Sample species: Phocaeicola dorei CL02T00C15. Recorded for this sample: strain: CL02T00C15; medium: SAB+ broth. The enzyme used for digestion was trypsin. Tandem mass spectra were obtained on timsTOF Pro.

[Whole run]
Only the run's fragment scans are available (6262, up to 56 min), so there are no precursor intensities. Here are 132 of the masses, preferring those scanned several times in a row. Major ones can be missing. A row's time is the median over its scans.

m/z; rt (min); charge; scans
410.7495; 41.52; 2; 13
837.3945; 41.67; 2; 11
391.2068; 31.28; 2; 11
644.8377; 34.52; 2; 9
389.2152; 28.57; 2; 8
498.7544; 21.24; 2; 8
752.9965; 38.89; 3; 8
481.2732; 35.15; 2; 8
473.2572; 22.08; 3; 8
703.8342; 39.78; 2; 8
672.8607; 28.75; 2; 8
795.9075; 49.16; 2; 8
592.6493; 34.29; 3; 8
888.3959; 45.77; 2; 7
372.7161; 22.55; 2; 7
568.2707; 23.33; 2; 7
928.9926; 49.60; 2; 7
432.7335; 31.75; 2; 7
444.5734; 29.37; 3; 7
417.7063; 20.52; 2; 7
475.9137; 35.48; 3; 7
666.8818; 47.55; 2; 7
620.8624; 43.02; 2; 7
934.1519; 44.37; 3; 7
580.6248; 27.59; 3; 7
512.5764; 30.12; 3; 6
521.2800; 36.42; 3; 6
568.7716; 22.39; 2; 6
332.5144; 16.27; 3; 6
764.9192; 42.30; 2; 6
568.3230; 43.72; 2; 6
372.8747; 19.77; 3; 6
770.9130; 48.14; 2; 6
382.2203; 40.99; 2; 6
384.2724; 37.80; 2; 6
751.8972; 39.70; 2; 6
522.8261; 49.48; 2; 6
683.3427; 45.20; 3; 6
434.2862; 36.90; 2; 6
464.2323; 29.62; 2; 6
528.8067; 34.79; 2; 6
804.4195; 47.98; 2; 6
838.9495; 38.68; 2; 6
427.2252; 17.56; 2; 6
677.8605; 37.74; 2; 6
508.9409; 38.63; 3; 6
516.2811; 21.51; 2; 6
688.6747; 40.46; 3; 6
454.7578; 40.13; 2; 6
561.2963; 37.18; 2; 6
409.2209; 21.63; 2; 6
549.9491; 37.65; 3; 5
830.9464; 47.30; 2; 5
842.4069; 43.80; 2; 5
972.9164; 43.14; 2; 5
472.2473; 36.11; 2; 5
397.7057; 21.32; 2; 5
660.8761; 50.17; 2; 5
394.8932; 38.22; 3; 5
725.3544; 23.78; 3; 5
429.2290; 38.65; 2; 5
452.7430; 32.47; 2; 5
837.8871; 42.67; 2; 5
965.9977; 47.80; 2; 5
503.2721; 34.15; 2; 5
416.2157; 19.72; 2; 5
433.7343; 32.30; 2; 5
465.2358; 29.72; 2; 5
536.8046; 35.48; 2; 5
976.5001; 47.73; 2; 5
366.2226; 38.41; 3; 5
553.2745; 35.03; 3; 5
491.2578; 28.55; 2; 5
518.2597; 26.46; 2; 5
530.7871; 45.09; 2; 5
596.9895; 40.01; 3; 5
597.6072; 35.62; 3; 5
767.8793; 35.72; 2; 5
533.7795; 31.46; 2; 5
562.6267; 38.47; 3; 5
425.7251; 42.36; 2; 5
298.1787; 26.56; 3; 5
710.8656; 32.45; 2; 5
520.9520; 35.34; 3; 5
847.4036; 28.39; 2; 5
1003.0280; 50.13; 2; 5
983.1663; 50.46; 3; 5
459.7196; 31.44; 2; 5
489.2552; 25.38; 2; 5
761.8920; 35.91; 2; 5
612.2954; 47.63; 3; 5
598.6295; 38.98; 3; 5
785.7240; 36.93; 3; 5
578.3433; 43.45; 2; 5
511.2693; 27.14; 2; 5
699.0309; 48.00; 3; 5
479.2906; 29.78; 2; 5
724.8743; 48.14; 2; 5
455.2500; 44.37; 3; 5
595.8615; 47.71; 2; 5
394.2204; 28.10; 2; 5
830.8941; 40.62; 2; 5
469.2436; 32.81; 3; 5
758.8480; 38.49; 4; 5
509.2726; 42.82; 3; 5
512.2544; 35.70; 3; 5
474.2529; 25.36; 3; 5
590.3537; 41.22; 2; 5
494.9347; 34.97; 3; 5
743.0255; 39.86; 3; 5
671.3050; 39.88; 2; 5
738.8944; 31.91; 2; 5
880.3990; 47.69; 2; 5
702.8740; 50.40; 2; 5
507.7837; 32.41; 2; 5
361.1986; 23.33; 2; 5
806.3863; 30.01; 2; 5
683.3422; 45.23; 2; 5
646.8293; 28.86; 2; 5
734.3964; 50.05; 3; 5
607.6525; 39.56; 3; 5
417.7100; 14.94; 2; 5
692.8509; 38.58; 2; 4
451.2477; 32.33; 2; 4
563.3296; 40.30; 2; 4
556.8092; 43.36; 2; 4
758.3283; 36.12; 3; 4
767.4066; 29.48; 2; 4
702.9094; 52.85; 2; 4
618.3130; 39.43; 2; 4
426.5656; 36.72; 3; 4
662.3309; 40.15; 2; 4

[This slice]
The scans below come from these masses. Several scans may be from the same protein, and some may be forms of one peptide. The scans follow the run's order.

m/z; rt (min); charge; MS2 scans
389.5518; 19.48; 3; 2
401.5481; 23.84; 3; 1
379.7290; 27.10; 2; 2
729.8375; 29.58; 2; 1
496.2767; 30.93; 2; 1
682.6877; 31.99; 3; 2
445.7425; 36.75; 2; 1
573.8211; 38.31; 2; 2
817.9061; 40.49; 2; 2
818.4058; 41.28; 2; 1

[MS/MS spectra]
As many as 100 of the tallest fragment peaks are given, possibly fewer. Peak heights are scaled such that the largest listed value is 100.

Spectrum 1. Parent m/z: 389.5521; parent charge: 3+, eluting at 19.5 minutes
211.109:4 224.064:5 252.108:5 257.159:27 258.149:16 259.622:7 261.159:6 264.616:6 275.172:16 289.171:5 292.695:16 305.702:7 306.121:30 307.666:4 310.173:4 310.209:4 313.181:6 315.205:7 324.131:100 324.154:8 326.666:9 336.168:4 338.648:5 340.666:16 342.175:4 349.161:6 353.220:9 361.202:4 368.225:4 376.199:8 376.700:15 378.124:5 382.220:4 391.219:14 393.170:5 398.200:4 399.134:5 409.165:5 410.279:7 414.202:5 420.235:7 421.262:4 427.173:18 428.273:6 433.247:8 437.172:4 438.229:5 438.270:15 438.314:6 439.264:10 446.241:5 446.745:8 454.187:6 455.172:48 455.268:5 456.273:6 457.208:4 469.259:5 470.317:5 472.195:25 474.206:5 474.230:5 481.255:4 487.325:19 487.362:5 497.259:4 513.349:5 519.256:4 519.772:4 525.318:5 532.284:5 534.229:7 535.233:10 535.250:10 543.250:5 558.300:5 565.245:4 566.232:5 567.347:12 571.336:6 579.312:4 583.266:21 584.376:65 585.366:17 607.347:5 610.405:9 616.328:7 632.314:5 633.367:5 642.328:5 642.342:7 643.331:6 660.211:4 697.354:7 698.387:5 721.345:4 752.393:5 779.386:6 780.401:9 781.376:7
Peak labels: 257.16 is y2-H2O+, 258.15 is y2-NH3+, 275.17 is y2+, 292.70 is y5++, 306.12 is b3-H2O+, 324.13 is b3+, 340.67 is b6++, 438.23 is b8-NH3++, 438.27 is internal-PVIQ, 446.75 is b8++, 455.17 is b4+, 487.33 is y4+, 566.23 is b5-NH3+, 567.35 is y5-NH3+, 583.27 is b5+, 584.38 is y5+, 779.39 is b7+
Suggested sequence: HGEMKPVIQK 99%
Protein: Pyrophosphate--fructose 6-phosphate 1-phosphotransferase (pfp, A0AB35C4Z3)

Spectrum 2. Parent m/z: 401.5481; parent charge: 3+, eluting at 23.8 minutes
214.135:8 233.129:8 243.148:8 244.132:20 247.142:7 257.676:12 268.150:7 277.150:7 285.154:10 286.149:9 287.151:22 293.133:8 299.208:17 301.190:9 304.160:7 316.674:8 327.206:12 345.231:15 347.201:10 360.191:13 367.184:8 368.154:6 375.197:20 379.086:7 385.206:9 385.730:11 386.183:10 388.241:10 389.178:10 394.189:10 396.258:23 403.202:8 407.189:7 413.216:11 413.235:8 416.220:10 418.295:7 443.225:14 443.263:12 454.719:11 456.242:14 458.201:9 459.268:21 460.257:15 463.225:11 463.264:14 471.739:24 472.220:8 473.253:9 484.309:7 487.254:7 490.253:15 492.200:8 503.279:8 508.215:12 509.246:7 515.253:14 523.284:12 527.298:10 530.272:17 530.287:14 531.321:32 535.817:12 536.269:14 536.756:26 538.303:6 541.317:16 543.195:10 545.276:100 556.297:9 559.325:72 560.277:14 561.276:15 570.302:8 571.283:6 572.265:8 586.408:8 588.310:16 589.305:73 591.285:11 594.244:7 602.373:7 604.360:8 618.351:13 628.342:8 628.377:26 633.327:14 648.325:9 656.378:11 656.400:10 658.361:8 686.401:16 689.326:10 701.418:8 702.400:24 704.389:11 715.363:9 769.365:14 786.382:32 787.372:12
Peak labels: 243.15 is b2-H2O+, 286.15 is y2-H2O+, 304.16 is y2+, 375.20 is y3+, 463.23 is y8-NH3++, 471.74 is y8++, 472.22 is y4-NH3+, 530.27 is internal-FRPE, 536.27 is y9-H2O++, 536.76 is y9-NH3++, 545.28 is y9++, 560.28 is y5+, 689.33 is y6+, 786.38 is y7+
Suggested sequence: IFRPEANAER 99%
Protein: Branched-chain-amino-acid aminotransferase (DWW04_16225, A0A412Z0V5)

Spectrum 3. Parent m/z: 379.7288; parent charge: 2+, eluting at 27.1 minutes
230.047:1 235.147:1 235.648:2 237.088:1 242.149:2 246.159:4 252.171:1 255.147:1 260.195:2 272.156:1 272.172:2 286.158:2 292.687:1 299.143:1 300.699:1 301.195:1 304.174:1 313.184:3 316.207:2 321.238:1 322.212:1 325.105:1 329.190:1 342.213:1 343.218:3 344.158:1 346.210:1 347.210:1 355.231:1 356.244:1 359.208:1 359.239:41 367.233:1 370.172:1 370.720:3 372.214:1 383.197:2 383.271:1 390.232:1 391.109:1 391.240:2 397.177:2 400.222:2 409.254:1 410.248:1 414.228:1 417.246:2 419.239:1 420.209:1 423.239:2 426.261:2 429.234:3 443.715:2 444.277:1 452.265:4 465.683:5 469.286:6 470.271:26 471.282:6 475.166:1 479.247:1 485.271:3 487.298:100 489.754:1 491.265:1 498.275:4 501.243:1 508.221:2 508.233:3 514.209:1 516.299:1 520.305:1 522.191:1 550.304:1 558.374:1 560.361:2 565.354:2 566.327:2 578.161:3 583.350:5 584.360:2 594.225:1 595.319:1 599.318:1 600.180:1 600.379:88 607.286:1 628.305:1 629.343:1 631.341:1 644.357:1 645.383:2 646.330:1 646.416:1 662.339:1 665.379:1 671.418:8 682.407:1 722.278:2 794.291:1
Peak labels: 242.15 is internal-LQ, 246.16 is y2+, 272.16 is b3+, 300.70 is y5++, 313.18 is internal-ALQ, 342.21 is y3-NH3+, 355.23 is internal-LQI, 359.24 is y3+, 370.72 is p-H2O++, 383.20 is b4-NH3+, 400.22 is b4+, 469.29 is y4-H2O+, 470.27 is y4-NH3+, 487.30 is y4+, 566.33 is b6-H2O+, 583.35 is y5-NH3+, 600.38 is y5+, 671.42 is y6+
Suggested sequence: SALQIAR 99%
Protein: Pyrophosphate--fructose 6-phosphate 1-phosphotransferase (pfp, A0AB35C4Z3)

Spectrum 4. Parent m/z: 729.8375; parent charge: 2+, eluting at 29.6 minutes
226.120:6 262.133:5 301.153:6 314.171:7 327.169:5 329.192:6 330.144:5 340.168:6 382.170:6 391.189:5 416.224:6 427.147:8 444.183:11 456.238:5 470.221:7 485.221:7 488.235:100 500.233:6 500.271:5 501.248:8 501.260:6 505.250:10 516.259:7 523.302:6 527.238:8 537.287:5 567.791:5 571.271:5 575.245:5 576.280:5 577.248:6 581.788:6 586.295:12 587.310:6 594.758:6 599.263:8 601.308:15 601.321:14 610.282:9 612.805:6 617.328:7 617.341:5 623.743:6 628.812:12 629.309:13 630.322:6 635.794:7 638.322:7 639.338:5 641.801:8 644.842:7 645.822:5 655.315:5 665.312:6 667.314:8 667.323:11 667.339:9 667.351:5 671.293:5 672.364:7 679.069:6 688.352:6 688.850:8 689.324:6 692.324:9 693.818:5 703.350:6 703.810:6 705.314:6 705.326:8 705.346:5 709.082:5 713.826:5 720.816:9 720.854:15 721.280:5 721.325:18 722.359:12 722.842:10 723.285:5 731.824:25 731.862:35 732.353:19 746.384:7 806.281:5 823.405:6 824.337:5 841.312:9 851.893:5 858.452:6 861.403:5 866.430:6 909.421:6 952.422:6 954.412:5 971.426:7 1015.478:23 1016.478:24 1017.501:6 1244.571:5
Peak labels: 330.14 is b3+, 391.19 is y3+, 444.18 is b4+, 470.22 is y4-H2O+, 488.24 is y4+, 601.32 is y5+, 672.36 is y6+, 720.82 is p-H2O++, 721.33 is p-NH3++, 841.31 is b8-NH3+, 954.41 is b9-NH3+, 971.43 is b9+, 1015.48 is y9+, 1016.48 is y9+ M+1
Suggested sequence: TNNNPDMAIPEDK 90%
Protein: beta-N-acetylhexosaminidase (GKD17_16755, A0A858XR42)

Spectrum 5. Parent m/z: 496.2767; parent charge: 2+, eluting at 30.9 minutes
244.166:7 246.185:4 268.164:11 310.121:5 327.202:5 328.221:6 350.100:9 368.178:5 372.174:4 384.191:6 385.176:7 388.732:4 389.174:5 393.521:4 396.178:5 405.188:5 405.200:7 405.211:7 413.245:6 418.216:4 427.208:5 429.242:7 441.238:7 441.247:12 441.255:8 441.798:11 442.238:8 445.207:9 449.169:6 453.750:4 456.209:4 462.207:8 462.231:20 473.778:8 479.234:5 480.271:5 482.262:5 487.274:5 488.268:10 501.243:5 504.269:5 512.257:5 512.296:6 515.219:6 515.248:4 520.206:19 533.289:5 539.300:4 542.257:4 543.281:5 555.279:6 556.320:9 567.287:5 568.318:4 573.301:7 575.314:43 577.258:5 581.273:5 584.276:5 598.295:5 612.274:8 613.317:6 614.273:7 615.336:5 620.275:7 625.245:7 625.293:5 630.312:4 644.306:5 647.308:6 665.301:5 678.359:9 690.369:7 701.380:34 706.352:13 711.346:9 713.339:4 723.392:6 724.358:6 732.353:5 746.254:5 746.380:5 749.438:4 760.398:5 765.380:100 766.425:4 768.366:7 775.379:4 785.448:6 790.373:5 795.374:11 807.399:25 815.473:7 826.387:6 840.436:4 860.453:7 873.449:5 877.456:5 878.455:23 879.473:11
Peak labels: 246.19 is y2+, 429.24 is b4+, 487.27 is p-H2O++, 678.36 is y6+, 746.38 is b7+, 765.38 is y7+, 860.45 is y8-H2O+, 878.46 is y8+
Suggested sequence: LLSDM(+15.99)VAVK 90%
Protein: Pyrophosphate--fructose 6-phosphate 1-phosphotransferase (pfp, A0AB35C4Z3)

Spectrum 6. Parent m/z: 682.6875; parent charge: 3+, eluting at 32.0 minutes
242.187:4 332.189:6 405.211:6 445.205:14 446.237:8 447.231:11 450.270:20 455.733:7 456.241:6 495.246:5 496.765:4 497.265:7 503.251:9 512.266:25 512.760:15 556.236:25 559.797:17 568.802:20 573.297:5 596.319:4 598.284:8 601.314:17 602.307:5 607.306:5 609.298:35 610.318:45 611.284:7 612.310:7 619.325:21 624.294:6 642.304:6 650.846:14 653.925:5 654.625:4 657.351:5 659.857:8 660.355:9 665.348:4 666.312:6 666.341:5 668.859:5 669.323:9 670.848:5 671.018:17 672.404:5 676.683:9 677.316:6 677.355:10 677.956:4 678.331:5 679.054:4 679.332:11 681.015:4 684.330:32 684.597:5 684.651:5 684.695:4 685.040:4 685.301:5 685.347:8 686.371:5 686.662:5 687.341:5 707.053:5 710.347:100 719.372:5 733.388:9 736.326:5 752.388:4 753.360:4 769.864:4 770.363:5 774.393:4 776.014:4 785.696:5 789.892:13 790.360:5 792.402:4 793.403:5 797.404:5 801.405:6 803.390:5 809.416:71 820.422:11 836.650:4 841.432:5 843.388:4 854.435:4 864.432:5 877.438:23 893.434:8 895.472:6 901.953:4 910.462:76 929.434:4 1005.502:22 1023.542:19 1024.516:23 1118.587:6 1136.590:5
Peak labels: 242.19 is internal-IK, 332.19 is y4+, 405.21 is y8++, 446.24 is y5+, 450.27 is b4-H2O+, 455.73 is y9++, 503.25 is b10-H2O++, 512.27 is b10++, 556.24 is internal-PGESGQ, 559.80 is b11-H2O++, 568.80 is b11++, 609.30 is y6+, 610.32 is b12-H2O++, 619.33 is b12++, 659.86 is b13-H2O++, 660.36 is b13-NH3++, 668.86 is b13++, 676.68 is p-H2O+++, 710.35 is y7+, 733.39 is b7-H2O+, 789.89 is y16++, 809.42 is y8+, 820.42 is b8-H2O+, 877.44 is b9-H2O+, 893.43 is y9-NH3+, 910.46 is y9+, 1005.50 is b10-H2O+, 1023.54 is y10+, 1118.59 is b11-H2O+, 1136.59 is b11+
Suggested sequence: EPIKPGESGQITVTYNGAGK 90%
Protein: DUF1573 domain-containing protein (FSA04_01395, A0A5C6LJD8)

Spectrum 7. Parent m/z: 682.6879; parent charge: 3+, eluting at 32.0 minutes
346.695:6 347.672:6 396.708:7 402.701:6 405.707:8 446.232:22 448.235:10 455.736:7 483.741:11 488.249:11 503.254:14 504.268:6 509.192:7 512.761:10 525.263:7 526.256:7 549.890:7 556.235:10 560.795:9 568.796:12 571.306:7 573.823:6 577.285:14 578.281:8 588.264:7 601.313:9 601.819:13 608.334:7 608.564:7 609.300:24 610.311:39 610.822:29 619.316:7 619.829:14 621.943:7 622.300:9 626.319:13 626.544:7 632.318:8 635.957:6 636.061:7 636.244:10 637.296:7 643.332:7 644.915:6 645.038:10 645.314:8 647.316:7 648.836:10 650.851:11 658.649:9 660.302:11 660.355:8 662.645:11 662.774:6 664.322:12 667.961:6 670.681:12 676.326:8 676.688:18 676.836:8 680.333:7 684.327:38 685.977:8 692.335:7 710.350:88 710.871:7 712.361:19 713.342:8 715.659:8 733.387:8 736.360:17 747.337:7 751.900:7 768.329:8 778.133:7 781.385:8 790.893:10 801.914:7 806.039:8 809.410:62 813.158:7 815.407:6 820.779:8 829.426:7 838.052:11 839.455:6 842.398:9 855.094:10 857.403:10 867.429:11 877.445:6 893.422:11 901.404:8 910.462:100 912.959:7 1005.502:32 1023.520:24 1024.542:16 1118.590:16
The same precursor as scan 6 and at about the same time. The peaks in common include that scan's b11++, b12++, y5+, y6+, y7+, y8+, y9+ and y9++.
Peak labels: 446.23 is y5+, 448.24 is b9++, 455.74 is y9++, 503.25 is b10-H2O++, 556.24 is internal-PGESGQ, 568.80 is b11++, 609.30 is y6+, 610.31 is b12-H2O++, 610.82 is b12-NH3++, 619.32 is b12++, 660.36 is b13-NH3++, 676.69 is p-H2O+++, 692.34 is y7-H2O+, 710.35 is y7+, 710.87 is b14-NH3++, 733.39 is b7-H2O+, 781.39 is y16-NH3++, 809.41 is y8+, 877.45 is b9-H2O+, 893.42 is y9-NH3+, 910.46 is y9+, 912.96 is b18-H2O++, 1005.50 is b10-H2O+, 1023.52 is b10+, 1118.59 is b11-H2O+
Suggested sequence: EPIKPGESGQITVTYNGAGK 90%
Protein: DUF1573 domain-containing protein (FSA04_01395, A0A5C6LJD8)

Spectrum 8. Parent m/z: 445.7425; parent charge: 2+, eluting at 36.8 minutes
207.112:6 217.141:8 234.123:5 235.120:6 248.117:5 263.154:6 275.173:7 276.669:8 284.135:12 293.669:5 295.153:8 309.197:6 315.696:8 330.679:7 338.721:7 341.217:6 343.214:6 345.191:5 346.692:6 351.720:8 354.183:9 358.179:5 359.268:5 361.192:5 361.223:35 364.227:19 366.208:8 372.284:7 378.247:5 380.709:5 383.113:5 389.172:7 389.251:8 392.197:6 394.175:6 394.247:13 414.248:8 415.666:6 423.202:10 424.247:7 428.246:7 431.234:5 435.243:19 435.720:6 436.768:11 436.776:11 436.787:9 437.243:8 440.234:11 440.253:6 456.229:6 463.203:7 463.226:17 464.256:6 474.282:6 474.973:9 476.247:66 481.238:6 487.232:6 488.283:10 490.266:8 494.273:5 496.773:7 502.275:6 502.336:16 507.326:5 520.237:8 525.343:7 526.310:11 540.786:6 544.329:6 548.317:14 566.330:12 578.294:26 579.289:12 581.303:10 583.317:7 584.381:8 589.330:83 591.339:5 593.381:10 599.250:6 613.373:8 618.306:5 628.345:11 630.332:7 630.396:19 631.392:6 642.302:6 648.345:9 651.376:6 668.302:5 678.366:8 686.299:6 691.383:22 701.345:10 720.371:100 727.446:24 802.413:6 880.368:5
Peak labels: 343.21 is y3-H2O+, 361.22 is y3+, 476.25 is y4+, 589.33 is y5+, 720.37 is y6+
Suggested sequence: GIMLDVSR 95%
Protein: beta-N-acetylhexosaminidase (GKD17_16755, A0A858XR42)

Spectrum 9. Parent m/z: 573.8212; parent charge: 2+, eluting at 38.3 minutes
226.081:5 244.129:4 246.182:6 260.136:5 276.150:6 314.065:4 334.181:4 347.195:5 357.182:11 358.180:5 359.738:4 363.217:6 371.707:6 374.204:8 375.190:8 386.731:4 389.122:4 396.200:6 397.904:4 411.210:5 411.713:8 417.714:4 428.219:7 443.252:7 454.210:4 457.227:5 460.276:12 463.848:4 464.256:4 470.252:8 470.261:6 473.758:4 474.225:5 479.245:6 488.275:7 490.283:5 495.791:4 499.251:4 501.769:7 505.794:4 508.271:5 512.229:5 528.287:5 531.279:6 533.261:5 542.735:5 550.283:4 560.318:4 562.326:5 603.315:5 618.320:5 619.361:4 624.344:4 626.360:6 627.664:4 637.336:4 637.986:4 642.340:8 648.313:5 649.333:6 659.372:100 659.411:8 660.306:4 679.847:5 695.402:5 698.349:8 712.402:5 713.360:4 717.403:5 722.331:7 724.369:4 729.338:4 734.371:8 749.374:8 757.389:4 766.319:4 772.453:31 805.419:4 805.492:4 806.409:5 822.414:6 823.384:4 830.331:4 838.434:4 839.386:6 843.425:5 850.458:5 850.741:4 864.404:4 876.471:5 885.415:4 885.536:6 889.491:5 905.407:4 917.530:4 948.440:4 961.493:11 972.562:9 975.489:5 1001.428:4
Peak labels: 244.13 is y2-NH3+, 357.18 is b4-H2O+, 375.19 is b4+, 386.73 is y7++, 460.28 is a5+, 470.26 is b5-H2O+, 488.28 is b5+, 562.33 is y5+, 642.34 is y6-NH3+, 659.37 is y6+, 772.45 is y7+, 885.54 is y8+, 972.56 is y9+
Suggested sequence: SSSILPSITNK 99%
Protein: Branched-chain-amino-acid aminotransferase (DWW04_16225, A0A412Z0V5)

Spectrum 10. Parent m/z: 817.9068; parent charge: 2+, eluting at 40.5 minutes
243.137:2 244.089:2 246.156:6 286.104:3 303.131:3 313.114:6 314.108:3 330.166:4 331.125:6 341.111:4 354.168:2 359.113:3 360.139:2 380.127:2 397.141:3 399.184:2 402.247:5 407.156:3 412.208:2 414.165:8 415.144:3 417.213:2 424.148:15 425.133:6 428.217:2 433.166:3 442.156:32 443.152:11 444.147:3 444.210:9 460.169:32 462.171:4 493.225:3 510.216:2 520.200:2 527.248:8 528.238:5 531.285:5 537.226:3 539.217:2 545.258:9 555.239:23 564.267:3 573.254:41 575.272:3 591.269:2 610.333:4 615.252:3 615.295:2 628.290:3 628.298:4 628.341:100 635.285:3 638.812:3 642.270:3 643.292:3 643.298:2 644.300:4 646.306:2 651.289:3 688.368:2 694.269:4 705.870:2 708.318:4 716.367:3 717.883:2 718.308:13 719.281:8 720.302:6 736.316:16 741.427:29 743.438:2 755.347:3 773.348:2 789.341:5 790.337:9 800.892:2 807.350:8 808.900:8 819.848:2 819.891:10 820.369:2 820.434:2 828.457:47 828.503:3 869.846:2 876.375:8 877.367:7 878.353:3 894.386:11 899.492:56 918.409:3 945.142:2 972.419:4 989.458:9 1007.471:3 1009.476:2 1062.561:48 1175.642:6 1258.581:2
Peak labels: 244.09 is b2+, 246.16 is y2+, 303.13 is a3+, 313.11 is b3-H2O+, 330.17 is internal-SEI, 331.13 is b3+, 402.25 is y4+, 442.16 is b4-H2O+, 444.21 is internal-NSEI, 460.17 is b4+, 531.29 is y5+, 545.26 is a5+, 555.24 is b5-H2O+, 573.25 is b5+, 610.33 is y6-H2O+, 628.34 is y6+, 708.32 is a6+, 718.31 is b6-H2O+, 719.28 is b6-NH3+, 736.32 is b6+, 741.43 is y7+, 789.34 is b7-H2O+, 790.34 is b7-NH3+, 807.35 is b7+, 808.90 is p-H2O++, 828.46 is y8+, 876.38 is b8-H2O+, 877.37 is b8-NH3+, 894.39 is b8+, 899.49 is y9+, 989.46 is b9-H2O+, 1007.47 is b9+, 1062.56 is y10+, 1175.64 is y11+
Suggested sequence: ENSEIYASLPEGVAR 99%
Protein: Pyrophosphate--fructose 6-phosphate 1-phosphotransferase (pfp, A0AB35C4Z3)

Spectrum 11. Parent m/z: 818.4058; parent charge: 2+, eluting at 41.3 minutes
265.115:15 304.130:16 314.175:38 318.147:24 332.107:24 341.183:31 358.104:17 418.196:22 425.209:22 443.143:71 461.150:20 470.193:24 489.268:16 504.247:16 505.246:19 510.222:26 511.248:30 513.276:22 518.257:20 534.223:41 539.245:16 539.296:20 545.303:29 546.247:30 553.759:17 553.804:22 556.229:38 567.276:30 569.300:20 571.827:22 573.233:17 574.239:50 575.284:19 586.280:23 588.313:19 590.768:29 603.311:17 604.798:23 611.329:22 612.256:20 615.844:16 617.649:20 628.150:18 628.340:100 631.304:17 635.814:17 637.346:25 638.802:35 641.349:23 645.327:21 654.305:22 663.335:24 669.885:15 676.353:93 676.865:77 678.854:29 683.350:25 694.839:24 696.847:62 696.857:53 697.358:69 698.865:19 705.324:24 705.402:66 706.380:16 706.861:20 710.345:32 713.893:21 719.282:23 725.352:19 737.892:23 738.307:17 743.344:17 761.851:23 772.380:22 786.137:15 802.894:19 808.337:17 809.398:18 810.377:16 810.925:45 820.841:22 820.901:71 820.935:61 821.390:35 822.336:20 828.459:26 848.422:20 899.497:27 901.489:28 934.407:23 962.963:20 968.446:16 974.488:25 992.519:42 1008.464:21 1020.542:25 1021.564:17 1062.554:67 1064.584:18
Against scan 10, the neutral mass is about 1.00 Da heavier. Recurring here: scan 10's y6+, y8+, y9+ and y10+. Moved by the same mass: scan 10's b5+ to 574.24, b7+ to 808.34, b9+ to 1008.46.
Peak labels: 332.11 is b3+, 443.14 is b4-H2O+, 461.15 is b4+, 513.28 is y5-H2O+, 556.23 is b5-H2O+, 574.24 is b5+, 628.34 is y6+, 719.28 is b6-H2O+, 808.34 is b7+, 809.40 is p-H2O++, 828.46 is y8+, 899.50 is y9+, 1008.46 is b9+, 1062.55 is y10+
Suggested sequence: EN(+0.98)SEIYASLPEGVAR 50%; else something unlisted 50%
Protein: Pyrophosphate--fructose 6-phosphate 1-phosphotransferase (pfp, A0AB35C4Z3), if the peptide is right

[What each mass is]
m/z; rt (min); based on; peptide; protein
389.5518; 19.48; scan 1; HGEMKPVIQK; pfp
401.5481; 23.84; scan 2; IFRPEANAER; Branched-chain-amino-acid aminotransferase (A0A412Z0V5)
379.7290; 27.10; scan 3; SALQIAR; pfp
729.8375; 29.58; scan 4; TNNNPDMAIPEDK; beta-N-acetylhexosaminidase (A0A858XR42)
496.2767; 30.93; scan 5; LLSDM(+15.99)VAVK; pfp
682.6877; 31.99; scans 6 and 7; EPIKPGESGQITVTYNGAGK; DUF1573 domain-containing protein (A0A5C6LJD8)
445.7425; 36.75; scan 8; GIMLDVSR; beta-N-acetylhexosaminidase (A0A858XR42)
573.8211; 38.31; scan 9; SSSILPSITNK; Branched-chain-amino-acid aminotransferase (A0A412Z0V5)
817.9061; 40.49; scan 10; ENSEIYASLPEGVAR; pfp
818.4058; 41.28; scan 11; EN(+0.98)SEIYASLPEGVAR (uncertain); pfp, if the peptide is right

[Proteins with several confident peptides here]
- Scans 1, 3, 5 and 10: 4 peptides of Pyrophosphate--fructose 6-phosphate 1-phosphotransferase (pfp, A0AB35C4Z3). These scans cover residues 4-10, 353-367, 389-397 and 484-493 of its 547 residues. Scan 11 may belong here too.
- Scans 2 and 9: 2 peptides of Branched-chain-amino-acid aminotransferase (DWW04_16225, A0A412Z0V5). These scans cover residues 71-80 and 238-248 of its 339 residues.
- Scans 4 and 8: 2 peptides of beta-N-acetylhexosaminidase (GKD17_16755, A0A858XR42). These scans cover residues 169-176 and 241-253 of its 768 residues.